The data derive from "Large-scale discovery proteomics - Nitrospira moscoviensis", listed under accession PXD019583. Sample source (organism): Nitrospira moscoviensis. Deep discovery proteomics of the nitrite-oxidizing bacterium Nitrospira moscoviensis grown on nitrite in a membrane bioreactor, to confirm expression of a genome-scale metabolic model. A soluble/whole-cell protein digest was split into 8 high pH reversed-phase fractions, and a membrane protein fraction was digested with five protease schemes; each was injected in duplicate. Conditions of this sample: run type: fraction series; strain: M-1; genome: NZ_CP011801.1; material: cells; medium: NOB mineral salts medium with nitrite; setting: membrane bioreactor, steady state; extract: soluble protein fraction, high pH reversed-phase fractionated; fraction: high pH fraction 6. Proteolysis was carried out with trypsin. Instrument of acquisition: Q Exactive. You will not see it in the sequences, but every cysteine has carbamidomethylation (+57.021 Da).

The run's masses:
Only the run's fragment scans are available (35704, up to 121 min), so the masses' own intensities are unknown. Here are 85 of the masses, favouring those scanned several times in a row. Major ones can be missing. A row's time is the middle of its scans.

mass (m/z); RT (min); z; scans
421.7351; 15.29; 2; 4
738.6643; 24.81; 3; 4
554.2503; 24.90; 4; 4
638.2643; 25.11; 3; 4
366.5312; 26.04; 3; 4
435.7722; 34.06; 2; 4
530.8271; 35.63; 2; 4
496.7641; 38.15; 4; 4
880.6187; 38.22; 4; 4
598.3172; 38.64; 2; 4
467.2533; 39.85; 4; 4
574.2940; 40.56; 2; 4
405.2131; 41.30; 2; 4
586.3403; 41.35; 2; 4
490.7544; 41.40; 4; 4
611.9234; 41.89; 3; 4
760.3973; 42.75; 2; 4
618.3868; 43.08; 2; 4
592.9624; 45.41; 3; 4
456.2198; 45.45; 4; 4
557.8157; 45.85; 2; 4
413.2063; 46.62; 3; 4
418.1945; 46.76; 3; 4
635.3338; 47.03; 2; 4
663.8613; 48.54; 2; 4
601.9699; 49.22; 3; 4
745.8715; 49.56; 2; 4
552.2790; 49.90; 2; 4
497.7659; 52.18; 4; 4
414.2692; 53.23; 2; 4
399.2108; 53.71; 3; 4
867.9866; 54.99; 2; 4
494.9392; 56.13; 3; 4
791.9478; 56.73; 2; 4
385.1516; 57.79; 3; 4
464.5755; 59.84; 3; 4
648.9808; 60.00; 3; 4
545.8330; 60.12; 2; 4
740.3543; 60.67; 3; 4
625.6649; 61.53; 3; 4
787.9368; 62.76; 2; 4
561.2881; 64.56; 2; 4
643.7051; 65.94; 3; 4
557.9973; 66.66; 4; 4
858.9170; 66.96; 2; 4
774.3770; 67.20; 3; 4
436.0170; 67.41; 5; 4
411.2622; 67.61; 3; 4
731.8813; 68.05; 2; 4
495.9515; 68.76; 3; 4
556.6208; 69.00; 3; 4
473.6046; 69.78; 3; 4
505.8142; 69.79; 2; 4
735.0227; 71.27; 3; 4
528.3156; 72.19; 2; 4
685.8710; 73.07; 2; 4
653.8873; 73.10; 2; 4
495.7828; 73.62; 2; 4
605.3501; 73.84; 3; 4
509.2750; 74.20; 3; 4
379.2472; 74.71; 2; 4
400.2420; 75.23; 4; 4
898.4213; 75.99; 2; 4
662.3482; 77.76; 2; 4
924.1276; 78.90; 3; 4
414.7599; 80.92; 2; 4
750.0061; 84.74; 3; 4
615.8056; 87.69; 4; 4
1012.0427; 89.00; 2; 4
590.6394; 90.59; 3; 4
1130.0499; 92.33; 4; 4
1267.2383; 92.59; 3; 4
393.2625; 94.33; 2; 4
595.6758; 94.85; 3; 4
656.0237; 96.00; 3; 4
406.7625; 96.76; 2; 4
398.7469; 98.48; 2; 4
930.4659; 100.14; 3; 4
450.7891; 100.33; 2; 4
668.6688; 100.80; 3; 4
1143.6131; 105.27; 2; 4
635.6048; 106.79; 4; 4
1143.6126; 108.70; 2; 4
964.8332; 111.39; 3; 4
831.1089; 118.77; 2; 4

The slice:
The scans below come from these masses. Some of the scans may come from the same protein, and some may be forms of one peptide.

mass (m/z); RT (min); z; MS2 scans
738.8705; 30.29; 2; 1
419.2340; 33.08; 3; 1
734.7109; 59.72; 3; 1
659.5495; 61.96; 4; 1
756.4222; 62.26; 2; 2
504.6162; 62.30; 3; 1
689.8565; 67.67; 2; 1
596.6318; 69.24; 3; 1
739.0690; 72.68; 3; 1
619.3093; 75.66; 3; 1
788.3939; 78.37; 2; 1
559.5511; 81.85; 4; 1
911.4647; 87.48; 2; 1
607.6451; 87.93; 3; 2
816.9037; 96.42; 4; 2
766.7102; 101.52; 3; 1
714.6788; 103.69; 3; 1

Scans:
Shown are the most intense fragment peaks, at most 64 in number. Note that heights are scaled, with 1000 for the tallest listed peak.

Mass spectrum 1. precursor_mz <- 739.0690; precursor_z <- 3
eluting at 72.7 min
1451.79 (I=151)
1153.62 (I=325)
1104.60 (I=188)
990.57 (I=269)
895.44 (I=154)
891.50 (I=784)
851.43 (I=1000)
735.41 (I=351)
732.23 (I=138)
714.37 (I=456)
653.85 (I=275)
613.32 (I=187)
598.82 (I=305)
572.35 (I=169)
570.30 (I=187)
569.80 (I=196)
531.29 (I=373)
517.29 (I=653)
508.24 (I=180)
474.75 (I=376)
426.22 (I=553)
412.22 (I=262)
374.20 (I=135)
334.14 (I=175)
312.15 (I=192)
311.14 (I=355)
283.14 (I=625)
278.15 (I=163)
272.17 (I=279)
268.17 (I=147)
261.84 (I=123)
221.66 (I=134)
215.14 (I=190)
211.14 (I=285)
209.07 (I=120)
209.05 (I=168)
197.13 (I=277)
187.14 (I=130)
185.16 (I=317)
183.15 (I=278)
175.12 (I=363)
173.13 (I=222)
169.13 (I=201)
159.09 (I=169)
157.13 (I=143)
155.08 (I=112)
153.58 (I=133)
Candidates, best first:
  SIIREDHPLYVGVYGGLIGR selected as M+1 90%
Source protein: Pyruvate decarboxylase (cfp, A0A0K2GF34)
Peak labels: 173.13 (a2) | 175.12 (y1) | 183.15 (int. PL-CO) | 211.14 (int. PL) | 426.22 (b7^2) | 474.75 (b8^2) | 531.29 (b9^2) | 572.35 (y6) | 653.85 (b11-NH3^2) | 714.37 (b6) | 735.41 (y7) | 851.43 (b7) | 891.50 (y9) | 990.57 (y10) | 1153.62 (y11)

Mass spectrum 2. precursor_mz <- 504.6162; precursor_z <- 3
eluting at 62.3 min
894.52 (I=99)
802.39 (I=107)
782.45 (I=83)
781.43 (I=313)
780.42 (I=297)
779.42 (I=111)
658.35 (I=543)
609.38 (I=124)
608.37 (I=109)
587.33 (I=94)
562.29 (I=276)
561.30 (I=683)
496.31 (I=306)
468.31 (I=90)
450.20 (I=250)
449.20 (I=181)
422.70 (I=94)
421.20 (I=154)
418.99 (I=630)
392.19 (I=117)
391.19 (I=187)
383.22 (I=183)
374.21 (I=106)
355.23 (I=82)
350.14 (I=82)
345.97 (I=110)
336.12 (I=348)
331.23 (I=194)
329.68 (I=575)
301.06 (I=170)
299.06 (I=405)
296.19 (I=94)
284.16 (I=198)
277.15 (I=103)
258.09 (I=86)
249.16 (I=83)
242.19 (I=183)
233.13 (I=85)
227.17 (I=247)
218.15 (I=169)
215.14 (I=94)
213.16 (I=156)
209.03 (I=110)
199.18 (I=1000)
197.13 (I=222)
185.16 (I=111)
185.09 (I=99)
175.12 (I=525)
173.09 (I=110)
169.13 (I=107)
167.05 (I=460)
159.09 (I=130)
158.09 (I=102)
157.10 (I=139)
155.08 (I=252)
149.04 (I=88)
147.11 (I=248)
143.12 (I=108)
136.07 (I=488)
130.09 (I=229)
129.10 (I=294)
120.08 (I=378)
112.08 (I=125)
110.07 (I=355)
Candidates, best first:
  SPVVLLTGSPGLSER 99%
Source protein: Pyruvate decarboxylase (cfp, A0A0K2GF34)
Peak labels: 157.10 (a2) | 158.09 (y1-NH3) | 175.12 (y1) | 185.09 (b2) | 284.16 (b3) | 296.19 (int. PVV) | 329.68 (y6^2) | 355.23 (a4) | 383.22 (b4) | 391.19 (y3) | 468.31 (a5) | 496.31 (b5) | 561.30 (y5) | 658.35 (y6)

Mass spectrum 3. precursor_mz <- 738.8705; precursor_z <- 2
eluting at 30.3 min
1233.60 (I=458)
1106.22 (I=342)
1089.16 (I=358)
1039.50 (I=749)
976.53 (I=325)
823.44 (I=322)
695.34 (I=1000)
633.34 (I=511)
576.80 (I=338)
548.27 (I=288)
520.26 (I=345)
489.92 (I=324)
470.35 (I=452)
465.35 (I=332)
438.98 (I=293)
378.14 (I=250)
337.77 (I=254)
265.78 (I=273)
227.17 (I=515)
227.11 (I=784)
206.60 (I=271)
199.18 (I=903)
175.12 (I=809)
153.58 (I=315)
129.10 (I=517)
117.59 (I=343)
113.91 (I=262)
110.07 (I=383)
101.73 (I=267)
Candidates, best first: no confident match

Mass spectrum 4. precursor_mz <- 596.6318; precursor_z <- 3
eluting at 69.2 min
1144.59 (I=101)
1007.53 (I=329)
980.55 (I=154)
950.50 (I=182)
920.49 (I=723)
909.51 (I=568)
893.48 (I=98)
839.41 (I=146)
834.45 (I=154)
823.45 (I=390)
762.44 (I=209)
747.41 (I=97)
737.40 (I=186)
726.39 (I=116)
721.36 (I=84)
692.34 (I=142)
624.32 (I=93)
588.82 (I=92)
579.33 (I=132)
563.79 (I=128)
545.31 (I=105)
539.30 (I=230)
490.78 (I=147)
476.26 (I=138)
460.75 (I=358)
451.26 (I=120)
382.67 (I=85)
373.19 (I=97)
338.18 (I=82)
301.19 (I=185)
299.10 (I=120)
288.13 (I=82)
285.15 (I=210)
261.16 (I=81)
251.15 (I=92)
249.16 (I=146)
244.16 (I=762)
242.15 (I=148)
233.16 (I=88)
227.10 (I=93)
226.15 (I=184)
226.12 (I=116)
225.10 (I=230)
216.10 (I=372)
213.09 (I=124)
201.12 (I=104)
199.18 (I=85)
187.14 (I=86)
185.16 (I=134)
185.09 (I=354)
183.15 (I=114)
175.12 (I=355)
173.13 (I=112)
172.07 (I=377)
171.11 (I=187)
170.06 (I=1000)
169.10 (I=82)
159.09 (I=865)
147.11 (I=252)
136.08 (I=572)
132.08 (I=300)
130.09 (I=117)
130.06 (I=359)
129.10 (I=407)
Candidates, best first:
  WETNLHSPPFQLYR 99%
Source protein: Anthranilate synthase component 1 (trpE, A0A0K2GCN8)
Peak labels: 136.08 (Y immonium) | 159.09 (W immonium) | 175.12 (y1) | 288.13 (a2) | 338.18 (y2) | 373.19 (int. PFQ) | 382.67 (b6-NH3^2) | 451.26 (y3) | 460.75 (y7^2) | 563.79 (y9-H2O^2) | 579.33 (y4) | 726.39 (y5) | 823.45 (y6) | 920.49 (y7) | 1007.53 (y8) | 1144.59 (y9)

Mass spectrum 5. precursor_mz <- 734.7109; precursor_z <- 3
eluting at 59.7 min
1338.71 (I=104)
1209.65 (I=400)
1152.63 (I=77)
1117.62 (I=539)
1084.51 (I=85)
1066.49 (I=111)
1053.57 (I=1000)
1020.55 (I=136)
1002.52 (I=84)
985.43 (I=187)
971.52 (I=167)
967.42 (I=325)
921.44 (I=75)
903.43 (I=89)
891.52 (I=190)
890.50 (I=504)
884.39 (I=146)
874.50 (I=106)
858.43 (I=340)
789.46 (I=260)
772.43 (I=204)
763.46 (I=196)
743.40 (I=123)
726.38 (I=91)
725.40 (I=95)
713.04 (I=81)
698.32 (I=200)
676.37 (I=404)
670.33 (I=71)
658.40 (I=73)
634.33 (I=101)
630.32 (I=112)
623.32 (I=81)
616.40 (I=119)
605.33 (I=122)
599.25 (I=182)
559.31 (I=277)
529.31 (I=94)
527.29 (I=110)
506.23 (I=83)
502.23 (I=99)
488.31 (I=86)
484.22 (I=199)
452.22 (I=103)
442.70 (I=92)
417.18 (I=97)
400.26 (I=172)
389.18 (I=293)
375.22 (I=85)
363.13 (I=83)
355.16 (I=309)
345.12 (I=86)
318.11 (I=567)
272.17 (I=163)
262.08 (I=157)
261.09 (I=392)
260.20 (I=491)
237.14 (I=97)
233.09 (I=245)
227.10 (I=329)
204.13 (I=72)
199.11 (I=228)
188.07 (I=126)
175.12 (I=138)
Candidates, best first: no confident match
A peptide near this m/z would explain some peaks: MEGVYTLFEKPR/2 at m/z 735.37, with 175.12 (y1) | 261.09 (b2) | 272.17 (y2) | 318.11 (b3) | 400.26 (y3) | 417.18 (b4) | 529.31 (y4) | 676.37 (y5) | 789.46 (y6) | 1053.57 (y8) | 1152.63 (y9) | 1338.71 (y11)

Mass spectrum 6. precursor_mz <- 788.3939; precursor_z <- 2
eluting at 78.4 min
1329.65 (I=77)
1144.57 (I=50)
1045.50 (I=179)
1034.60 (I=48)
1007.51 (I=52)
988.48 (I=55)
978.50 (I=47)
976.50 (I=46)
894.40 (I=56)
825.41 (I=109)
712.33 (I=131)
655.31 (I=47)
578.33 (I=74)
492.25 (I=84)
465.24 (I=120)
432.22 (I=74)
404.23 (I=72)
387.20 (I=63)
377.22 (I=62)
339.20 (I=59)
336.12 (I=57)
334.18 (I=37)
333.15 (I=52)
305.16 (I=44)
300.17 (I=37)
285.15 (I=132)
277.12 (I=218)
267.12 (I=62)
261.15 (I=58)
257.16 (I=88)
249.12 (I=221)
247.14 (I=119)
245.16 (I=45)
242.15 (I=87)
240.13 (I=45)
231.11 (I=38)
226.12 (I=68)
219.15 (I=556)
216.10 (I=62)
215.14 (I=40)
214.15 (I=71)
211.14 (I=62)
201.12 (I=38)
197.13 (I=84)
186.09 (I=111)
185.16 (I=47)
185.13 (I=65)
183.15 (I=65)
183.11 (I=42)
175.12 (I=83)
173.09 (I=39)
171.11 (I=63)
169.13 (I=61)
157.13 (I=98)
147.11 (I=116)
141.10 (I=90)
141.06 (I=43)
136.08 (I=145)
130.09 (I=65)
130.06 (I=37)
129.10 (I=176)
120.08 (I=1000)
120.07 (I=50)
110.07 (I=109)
Candidates, best first:
  FVGGAVGYLGYDMVK 99%
Source protein: Anthranilate synthase component 1 (trpE, A0A0K2GCN8)
Peak labels: 120.08 (F immonium) | 129.10 (y1-H2O) | 130.09 (y1-NH3) | 136.08 (Y immonium) | 147.11 (y1) | 171.11 (int. AV) | 186.09 (int. GGA) | 219.15 (a2) | 231.11 (int. MV) | 247.14 (b2) | 285.15 (int. VGGA) | 334.18 (int. GYL) | 336.12 (int. GYD) | 377.22 (y3) | 404.23 (a5) | 432.22 (b5) | 492.25 (y4) | 655.31 (y5) | 712.33 (y6) | 825.41 (y7) | 988.48 (y8) | 1045.50 (y9) | 1144.57 (y10) | 1329.65 (y13)

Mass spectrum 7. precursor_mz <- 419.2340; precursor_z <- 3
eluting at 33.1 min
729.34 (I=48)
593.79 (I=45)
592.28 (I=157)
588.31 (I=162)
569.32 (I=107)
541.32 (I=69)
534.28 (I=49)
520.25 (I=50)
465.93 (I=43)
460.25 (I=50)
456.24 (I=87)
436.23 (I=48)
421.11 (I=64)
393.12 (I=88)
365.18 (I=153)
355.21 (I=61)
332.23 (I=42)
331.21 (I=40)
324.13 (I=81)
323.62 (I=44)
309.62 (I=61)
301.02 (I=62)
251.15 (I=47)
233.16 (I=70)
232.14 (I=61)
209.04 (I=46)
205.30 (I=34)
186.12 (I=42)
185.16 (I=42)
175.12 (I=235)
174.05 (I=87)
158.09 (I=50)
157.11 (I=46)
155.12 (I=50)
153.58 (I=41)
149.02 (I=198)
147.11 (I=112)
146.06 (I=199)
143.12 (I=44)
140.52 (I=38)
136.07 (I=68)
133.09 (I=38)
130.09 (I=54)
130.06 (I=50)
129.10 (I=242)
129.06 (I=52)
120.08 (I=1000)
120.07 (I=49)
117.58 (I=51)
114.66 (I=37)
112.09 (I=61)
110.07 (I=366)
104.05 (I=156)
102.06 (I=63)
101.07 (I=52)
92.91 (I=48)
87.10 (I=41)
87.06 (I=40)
Candidates, best first:
  RPAMLVGAEVGR 99%
Source protein: Pyruvate decarboxylase (cfp, A0A0K2GF34)
Peak labels: 102.06 (E immonium) | 104.05 (M immonium) | 112.09 (R-NH3 immonium) | 157.11 (y1-H2O) | 158.09 (y1-NH3) | 175.12 (y1) | 232.14 (y2) | 331.21 (y3) | 456.24 (b4) | 460.25 (y4) | 541.32 (a5) | 569.32 (b5) | 588.31 (y6)

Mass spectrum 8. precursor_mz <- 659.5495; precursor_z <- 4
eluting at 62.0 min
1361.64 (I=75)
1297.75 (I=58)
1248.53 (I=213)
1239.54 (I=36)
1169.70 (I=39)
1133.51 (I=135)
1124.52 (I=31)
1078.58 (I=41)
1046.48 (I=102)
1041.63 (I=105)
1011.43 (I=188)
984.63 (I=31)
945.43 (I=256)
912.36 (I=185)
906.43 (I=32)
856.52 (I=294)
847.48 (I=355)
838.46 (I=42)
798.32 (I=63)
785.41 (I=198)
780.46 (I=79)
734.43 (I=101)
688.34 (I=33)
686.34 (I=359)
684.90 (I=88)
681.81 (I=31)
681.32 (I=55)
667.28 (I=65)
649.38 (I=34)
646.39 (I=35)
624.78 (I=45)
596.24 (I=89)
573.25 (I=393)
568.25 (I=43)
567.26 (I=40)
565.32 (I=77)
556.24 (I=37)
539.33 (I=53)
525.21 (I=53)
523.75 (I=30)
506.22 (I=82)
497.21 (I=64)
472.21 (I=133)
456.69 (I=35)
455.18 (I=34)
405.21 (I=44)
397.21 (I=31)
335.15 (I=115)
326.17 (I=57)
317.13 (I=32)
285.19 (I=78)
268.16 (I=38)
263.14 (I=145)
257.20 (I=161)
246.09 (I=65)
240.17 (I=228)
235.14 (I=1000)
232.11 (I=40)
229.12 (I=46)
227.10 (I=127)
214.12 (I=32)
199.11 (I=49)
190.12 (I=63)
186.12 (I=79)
Candidates, best first:
  YVGSDQHAAMNVLDSTCVITHCR selected as M+1 98%
Source protein: Right handed beta helix domain-containing protein (NITMOv2_0314, A0A0K2G816)
Peak labels: 186.12 (int. NV-CO) | 214.12 (int. NV) | 229.12 (int. LD) | 235.14 (a2) | 246.09 (int. MN) | 263.14 (b2) | 317.13 (int. AMN) | 335.15 (y2) | 455.18 (y3-NH3) | 472.21 (y3) | 523.75 (y8^2) | 567.26 (y9^2) | 573.25 (y4) | 624.78 (y10^2) | 681.32 (y11^2) | 686.34 (y5) | 785.41 (y6) | 945.43 (y7) | 1046.48 (y8) | 1133.51 (y9) | 1248.53 (y10) | 1361.64 (y11)

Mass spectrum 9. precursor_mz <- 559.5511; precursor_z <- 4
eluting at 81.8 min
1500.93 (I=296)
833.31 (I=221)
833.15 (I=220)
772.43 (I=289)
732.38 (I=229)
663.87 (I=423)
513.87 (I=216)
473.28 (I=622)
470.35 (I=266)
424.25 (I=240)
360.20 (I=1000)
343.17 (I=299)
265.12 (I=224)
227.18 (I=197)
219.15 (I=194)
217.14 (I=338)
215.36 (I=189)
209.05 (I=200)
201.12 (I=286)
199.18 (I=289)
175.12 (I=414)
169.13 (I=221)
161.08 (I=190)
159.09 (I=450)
Candidates, best first:
  YEDKIFLSDRPVWLIGAGR 90%
Source protein: Right handed beta helix domain-containing protein (NITMOv2_0314, A0A0K2G816)
Peak labels: 159.09 (W immonium) | 175.12 (y1) | 199.18 (int. LI-CO) | 201.12 (int. LS) | 227.18 (int. LI) | 265.12 (a2) | 343.17 (y4-NH3) | 360.20 (y4) | 473.28 (y5) | 663.87 (y12^2) | 732.38 (b12^2)

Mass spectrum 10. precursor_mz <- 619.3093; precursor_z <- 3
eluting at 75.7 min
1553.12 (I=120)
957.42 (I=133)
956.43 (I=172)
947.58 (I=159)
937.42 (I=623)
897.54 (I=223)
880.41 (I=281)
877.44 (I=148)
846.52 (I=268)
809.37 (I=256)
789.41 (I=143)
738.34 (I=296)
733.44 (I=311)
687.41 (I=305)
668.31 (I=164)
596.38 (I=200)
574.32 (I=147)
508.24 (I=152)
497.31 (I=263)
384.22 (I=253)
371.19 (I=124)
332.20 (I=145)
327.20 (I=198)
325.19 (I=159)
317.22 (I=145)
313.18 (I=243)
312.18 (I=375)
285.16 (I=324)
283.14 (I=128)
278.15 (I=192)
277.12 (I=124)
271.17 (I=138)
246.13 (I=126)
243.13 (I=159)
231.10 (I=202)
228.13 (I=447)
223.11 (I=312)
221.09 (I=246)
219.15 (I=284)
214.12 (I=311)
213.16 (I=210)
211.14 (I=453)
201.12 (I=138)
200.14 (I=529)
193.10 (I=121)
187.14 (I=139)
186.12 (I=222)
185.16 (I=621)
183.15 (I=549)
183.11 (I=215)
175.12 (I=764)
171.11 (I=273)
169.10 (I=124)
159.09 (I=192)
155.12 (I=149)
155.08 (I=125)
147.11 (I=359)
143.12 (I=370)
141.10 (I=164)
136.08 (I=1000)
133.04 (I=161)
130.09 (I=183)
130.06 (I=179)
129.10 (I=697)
Candidates, best first: none found

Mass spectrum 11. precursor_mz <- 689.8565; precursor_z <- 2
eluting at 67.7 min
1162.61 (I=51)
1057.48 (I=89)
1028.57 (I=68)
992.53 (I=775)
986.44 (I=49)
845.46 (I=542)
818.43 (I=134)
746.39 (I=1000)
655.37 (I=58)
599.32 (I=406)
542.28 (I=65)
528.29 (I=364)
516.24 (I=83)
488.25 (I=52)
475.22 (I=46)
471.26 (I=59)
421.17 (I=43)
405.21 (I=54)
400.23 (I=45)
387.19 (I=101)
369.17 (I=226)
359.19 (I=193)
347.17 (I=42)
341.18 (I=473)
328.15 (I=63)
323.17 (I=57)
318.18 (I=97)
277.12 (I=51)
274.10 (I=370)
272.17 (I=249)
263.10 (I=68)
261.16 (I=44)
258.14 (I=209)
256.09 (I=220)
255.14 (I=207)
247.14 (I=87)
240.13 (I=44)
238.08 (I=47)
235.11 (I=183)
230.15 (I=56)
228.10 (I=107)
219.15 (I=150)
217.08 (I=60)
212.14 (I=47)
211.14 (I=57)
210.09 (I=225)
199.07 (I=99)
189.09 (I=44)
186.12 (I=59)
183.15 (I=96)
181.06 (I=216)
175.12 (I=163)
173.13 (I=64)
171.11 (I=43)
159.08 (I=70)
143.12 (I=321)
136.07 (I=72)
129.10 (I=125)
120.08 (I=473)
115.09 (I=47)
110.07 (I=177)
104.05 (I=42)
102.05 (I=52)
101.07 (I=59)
Candidates, best first:
  ESGIFVFAGAQPR 99%
Source protein: Right handed beta helix domain-containing protein (NITMOv2_0314, A0A0K2G816)
Peak labels: 101.07 (Q immonium) | 102.05 (a1) | 120.08 (F immonium) | 143.12 (int. GI-CO) | 171.11 (int. GI) | 175.12 (y1) | 189.09 (a2) | 199.07 (b2-H2O) | 217.08 (b2) | 219.15 (int. FV-CO) | 240.13 (int. SGI-H2O) | 247.14 (int. FV) | 255.14 (y2-NH3) | 256.09 (b3-H2O) | 258.14 (int. SGI) | 261.16 (int. IF) | 272.17 (y2) | 274.10 (b3) | 318.18 (int. GIF) | 347.17 (int. FAGA) | 359.19 (a4) | 369.17 (b4-H2O) | 387.19 (b4) | 400.23 (y3) | 405.21 (int. SGIF) | 471.26 (y4) | 516.24 (b5-H2O) | 528.29 (y5) | 599.32 (y6) | 746.39 (y7) | 845.46 (y8) | 992.53 (y9)

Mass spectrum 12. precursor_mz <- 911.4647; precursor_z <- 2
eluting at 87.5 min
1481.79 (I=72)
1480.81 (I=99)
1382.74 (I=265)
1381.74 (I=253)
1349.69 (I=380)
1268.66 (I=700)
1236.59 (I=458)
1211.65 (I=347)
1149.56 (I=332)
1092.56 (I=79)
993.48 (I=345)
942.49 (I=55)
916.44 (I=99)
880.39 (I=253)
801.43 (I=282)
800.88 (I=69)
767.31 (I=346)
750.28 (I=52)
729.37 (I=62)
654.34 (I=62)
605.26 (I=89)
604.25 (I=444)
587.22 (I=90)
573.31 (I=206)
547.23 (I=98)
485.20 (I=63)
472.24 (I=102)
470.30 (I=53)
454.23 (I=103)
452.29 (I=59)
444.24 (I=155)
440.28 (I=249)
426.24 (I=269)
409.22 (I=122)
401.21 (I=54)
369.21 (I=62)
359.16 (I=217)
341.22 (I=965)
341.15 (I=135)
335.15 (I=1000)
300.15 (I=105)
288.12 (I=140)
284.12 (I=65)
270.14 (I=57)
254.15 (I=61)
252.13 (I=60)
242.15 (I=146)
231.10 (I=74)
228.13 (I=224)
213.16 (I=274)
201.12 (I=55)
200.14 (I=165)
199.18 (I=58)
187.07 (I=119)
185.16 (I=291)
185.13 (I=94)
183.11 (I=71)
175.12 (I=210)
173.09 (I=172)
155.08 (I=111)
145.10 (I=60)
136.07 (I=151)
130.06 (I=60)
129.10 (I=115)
Candidates, best first:
  ATEGILSGVLLYGPDCR selected as M+1 99%
Source protein: Right handed beta helix domain-containing protein (NITMOv2_0314, A0A0K2G816)
Peak labels: 136.07 (Y immonium) | 145.10 (a2) | 155.08 (b2-H2O) | 173.09 (b2) | 175.12 (y1) | 183.11 (int. LS-H2O) | 185.16 (int. VL-CO) | 187.07 (int. EG) | 201.12 (int. LS) | 213.16 (int. VL) | 231.10 (int. TE) | 284.12 (b3-H2O) | 288.12 (int. TEG) | 300.15 (int. EGI) | 335.15 (y2) | 341.15 (b4-H2O) | 359.16 (b4) | 444.24 (a5) | 454.23 (b5-H2O) | 472.24 (b5) | 547.23 (y4) | 587.22 (y5-NH3) | 604.25 (y5) | 654.34 (b7-H2O) | 729.37 (b8) | 750.28 (y6-NH3) | 767.31 (y6) | 880.39 (y7) | 993.48 (y8) | 1092.56 (y9) | 1149.56 (y10) | 1236.59 (y11) | 1349.69 (y12)

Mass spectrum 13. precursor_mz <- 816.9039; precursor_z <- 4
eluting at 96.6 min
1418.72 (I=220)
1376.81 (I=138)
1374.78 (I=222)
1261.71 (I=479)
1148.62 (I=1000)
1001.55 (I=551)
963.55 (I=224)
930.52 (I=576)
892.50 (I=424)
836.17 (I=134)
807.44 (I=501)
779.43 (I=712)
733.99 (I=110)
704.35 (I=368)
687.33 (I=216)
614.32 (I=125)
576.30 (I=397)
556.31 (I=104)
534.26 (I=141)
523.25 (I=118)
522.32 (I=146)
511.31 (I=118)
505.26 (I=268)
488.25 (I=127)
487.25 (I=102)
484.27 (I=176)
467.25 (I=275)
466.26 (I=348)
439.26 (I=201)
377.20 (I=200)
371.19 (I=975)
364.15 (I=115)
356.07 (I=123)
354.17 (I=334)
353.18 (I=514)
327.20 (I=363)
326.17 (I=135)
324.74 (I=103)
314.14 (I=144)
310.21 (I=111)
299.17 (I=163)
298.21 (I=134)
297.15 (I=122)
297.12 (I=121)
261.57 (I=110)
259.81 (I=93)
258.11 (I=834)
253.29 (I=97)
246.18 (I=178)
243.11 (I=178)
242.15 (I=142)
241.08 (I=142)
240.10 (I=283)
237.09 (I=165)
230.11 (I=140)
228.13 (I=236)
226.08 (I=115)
Candidates, best first: unknown

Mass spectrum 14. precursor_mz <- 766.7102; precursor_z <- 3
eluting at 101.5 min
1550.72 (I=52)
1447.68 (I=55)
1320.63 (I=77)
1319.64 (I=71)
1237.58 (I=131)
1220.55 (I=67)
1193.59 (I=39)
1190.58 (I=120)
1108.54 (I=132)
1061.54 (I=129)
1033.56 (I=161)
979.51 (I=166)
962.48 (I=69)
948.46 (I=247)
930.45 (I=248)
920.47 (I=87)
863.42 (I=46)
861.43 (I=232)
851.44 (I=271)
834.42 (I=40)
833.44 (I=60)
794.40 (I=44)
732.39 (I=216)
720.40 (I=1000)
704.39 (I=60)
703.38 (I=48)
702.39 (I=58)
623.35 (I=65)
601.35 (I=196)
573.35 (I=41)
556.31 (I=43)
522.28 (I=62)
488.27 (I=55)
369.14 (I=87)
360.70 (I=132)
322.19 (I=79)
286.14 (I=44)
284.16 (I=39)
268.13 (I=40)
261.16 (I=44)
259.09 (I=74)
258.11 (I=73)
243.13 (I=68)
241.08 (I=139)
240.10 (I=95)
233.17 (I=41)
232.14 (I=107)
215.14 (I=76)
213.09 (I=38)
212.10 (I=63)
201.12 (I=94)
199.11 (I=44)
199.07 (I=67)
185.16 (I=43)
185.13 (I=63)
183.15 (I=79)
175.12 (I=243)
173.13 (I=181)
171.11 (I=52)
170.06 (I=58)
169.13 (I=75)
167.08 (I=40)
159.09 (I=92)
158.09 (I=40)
Candidates, best first:
  RMVTLMESIEEQMPTSLFR 99%
Source protein: Cell division protein ZapA (NITMOv2_4172, A0A0K2GIV8)
Peak labels: 158.09 (y1-NH3) | 171.11 (int. PT-CO) | 173.13 (int. VT-CO) | 175.12 (y1) | 199.11 (int. PT) | 201.12 (int. VT) | 215.14 (int. TL) | 233.17 (int. LF-CO) | 240.10 (int. EQ-H2O) | 241.08 (int. EE-H2O) | 243.13 (int. IE) | 258.11 (int. EQ) | 259.09 (int. EE) | 261.16 (int. LF) | 268.13 (int. PTS-H2O) | 286.14 (int. PTS) | 322.19 (y2) | 360.70 (y6^2) | 488.27 (b4) | 573.35 (a5) | 601.35 (b5) | 623.35 (y5) | 702.39 (y6-H2O) | 704.39 (a6) | 720.40 (y6) | 732.39 (b6) | 833.44 (y7-H2O) | 834.42 (y7-NH3) | 851.44 (y7) | 861.43 (b7) | 920.47 (a8) | 930.45 (b8-H2O) | 948.46 (b8) | 979.51 (y8) | 1061.54 (b9) | 1108.54 (y9) | 1190.58 (b10) | 1220.55 (y10-NH3) | 1237.58 (y10) | 1319.64 (b11) | 1320.63 (b11 iso1) | 1447.68 (b12)

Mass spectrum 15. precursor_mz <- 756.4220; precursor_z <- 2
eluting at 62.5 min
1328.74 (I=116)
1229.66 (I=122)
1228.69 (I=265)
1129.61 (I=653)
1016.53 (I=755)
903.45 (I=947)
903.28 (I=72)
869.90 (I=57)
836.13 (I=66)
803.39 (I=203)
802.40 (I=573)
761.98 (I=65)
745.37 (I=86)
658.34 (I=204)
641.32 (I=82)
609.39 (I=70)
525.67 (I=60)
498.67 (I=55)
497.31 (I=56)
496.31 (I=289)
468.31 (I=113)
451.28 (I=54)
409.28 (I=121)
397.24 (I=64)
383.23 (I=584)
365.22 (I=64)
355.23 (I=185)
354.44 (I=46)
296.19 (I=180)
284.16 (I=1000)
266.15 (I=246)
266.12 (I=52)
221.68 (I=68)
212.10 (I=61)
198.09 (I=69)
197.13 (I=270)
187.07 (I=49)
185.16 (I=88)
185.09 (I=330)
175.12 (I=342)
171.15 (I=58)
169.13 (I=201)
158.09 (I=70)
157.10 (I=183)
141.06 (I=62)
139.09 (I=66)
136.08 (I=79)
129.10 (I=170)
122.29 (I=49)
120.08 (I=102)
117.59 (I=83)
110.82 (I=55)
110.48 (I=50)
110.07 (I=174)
The same neutral mass as scan 2, at another charge and at about the same time. Shared peaks include that scan's b2, b3, b4, b5, y1 and y6.
Candidates, best first:
  SPVVLLTGSPGLSER 99%
Source protein: Pyruvate decarboxylase (cfp, A0A0K2GF34)
Peak labels: 157.10 (a2) | 158.09 (y1-NH3) | 169.13 (int. PV-CO) | 175.12 (y1) | 185.09 (b2) | 197.13 (int. PV) | 266.15 (b3-H2O) | 284.16 (b3) | 296.19 (int. PVV) | 355.23 (a4) | 365.22 (b4-H2O) | 383.23 (b4) | 409.28 (int. PVVL) | 468.31 (a5) | 496.31 (b5) | 641.32 (y6-NH3) | 658.34 (y6) | 802.40 (y8) | 903.45 (y9) | 1016.53 (y10) | 1129.61 (y11) | 1228.69 (y12)

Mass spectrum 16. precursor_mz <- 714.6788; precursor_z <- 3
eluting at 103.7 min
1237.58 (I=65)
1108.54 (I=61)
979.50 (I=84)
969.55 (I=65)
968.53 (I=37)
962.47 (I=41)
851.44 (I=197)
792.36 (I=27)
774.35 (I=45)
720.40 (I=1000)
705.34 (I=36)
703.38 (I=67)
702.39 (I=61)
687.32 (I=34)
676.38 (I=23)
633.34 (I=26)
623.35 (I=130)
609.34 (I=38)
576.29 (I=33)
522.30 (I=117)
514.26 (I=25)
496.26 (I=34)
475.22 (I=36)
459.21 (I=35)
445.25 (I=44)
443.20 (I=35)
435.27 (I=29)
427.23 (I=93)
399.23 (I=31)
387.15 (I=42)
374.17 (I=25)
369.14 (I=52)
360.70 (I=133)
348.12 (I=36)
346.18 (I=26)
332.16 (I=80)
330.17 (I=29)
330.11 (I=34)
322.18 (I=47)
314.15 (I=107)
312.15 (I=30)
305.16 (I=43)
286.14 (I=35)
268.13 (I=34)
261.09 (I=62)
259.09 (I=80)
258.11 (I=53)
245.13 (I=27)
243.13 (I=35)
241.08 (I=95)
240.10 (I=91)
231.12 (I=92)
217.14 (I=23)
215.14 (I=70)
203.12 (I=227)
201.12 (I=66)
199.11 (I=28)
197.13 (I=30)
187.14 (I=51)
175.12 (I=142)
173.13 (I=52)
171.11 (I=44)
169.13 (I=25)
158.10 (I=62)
Against scan 14, this peptide measures about 156.09 Da lighter. Shared peaks include scan 14's y2, y5, y6, y6^2, y7, y8, y9 and y10. Moved by the same mass: scan 14's b5 to 445.25 (b4 here), b6 to 576.29 (b5 here), b7 to 705.34 (b6 here), b8 to 792.36 (b7 here).
Candidates, best first:
  MVTLMESIEEQMPTSLFR 99%
Source protein: Cell division protein ZapA (NITMOv2_4172, A0A0K2GIV8)
Peak labels: 171.11 (int. PT-CO) | 173.13 (int. VT-CO) | 175.12 (y1) | 187.14 (int. TL-CO) | 197.13 (int. TL-H2O) | 199.11 (int. PT) | 201.12 (int. VT) | 203.12 (a2) | 215.14 (int. TL) | 217.14 (int. LM-CO) | 231.12 (b2) | 240.10 (int. EQ-H2O) | 241.08 (int. EE-H2O) | 243.13 (int. IE) | 245.13 (int. LM) | 258.11 (int. EQ) | 259.09 (int. EE) | 261.09 (int. ME) | 268.13 (int. PTS-H2O) | 286.14 (int. PTS) | 305.16 (y2-NH3) | 312.15 (int. ESI-H2O) | 314.15 (b3-H2O) | 322.18 (y2) | 330.11 (int. MES-H2O) | 330.17 (int. ESI) | 332.16 (b3) | 346.18 (int. TLM) | 348.12 (int. MES) | 360.70 (y6^2) | 369.14 (int. EEQ-H2O) | 374.17 (int. LME) | 387.15 (int. EEQ) | 427.23 (b4-H2O) | 435.27 (y3) | 445.25 (b4) | 459.21 (int. ESIE) | 475.22 (int. TLME) | 522.30 (y4) | 576.29 (b5) | 623.35 (y5) | 687.32 (b6-H2O) | 702.39 (y6-H2O) | 703.38 (y6-NH3) | 705.34 (b6) | 720.40 (y6) | 774.35 (b7-H2O) | 792.36 (b7) | 851.44 (y7) | 962.47 (y8-NH3) | 979.50 (y8) | 1108.54 (y9) | 1237.58 (y10)

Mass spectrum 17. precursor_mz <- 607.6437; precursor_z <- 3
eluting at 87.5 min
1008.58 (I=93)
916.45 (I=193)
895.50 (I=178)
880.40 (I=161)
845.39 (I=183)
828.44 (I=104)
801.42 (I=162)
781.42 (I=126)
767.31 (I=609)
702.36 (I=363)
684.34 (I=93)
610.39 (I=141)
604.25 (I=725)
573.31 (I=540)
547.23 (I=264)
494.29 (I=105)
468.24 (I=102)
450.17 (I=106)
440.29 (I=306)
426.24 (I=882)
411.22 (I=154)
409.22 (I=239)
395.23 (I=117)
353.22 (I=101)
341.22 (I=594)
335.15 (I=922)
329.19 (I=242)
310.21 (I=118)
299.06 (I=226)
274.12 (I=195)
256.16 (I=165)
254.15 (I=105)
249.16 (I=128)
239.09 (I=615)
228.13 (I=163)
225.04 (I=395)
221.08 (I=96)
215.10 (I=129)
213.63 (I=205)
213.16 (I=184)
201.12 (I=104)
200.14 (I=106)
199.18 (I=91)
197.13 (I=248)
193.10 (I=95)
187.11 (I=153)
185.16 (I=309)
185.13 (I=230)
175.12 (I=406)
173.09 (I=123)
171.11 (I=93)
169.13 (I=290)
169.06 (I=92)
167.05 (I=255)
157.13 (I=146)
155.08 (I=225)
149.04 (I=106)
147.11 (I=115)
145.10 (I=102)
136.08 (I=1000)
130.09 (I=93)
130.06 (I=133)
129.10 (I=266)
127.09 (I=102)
Candidates, best first:
  ATEGILSGVLLYGPDCR 99%
Source protein: Right handed beta helix domain-containing protein (NITMOv2_0314, A0A0K2G816)
Peak labels: 136.08 (Y immonium) | 145.10 (a2) | 155.08 (b2-H2O) | 173.09 (b2) | 175.12 (y1) | 274.12 (y4^2) | 335.15 (y2) | 450.17 (y3) | 547.23 (y4) | 604.25 (y5) | 767.31 (y6) | 828.44 (b9) | 880.40 (y7)
Probably co-isolated: VIQVIGPVVDVEFPPGR/3 at m/z 607.68, with 213.16 (b2) | 329.19 (y3) | 341.22 (b3) | 426.24 (y4) | 440.29 (b4) | 573.31 (y5) | 610.39 (b6) | 702.36 (y6) | 801.42 (y7) | 916.45 (y8)

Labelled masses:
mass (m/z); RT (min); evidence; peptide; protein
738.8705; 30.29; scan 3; unknown; -
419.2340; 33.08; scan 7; RPAMLVGAEVGR; cfp
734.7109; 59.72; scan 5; unknown; -
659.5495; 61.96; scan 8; YVGSDQHAAMNVLDSTCVITHCR selected as M+1; Right handed beta helix domain-containing protein (A0A0K2G816)
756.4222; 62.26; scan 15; SPVVLLTGSPGLSER; cfp
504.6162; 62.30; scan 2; SPVVLLTGSPGLSER; cfp
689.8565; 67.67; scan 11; ESGIFVFAGAQPR; Right handed beta helix domain-containing protein (A0A0K2G816)
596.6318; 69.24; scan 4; WETNLHSPPFQLYR; trpE
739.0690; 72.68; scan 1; SIIREDHPLYVGVYGGLIGR selected as M+1; cfp
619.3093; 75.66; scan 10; unknown; -
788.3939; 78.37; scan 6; FVGGAVGYLGYDMVK; trpE
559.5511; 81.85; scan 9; YEDKIFLSDRPVWLIGAGR; Right handed beta helix domain-containing protein (A0A0K2G816)
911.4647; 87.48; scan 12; ATEGILSGVLLYGPDCR selected as M+1; Right handed beta helix domain-containing protein (A0A0K2G816)
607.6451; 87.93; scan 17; ATEGILSGVLLYGPDCR; Right handed beta helix domain-containing protein (A0A0K2G816)
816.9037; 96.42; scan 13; unknown; -
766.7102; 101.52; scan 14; RMVTLMESIEEQMPTSLFR; Cell division protein ZapA (A0A0K2GIV8)
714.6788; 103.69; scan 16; MVTLMESIEEQMPTSLFR; Cell division protein ZapA (A0A0K2GIV8)

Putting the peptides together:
- Scans 1, 2, 7 and 15: 3 peptides of Pyruvate decarboxylase (cfp, A0A0K2GF34). These scans cover residues 93-107, 209-220 and 246-265 of its 551 residues.
- Scans 4 and 6: 2 peptides of Anthranilate synthase component 1 (trpE, A0A0K2GCN8). These scans cover residues 121-135 and 257-270 of its 498 residues.
- Scans 8, 9, 11, 12 and 17: 4 peptides of Right handed beta helix domain-containing protein (NITMOv2_0314, A0A0K2G816). These scans cover residues 51-69, 99-138 and 151-163 of its 265 residues.
- Scans 14 and 16: 2 peptides of Cell division protein ZapA (NITMOv2_4172, A0A0K2GIV8). These scans cover residues 80-98 of its 98 residues.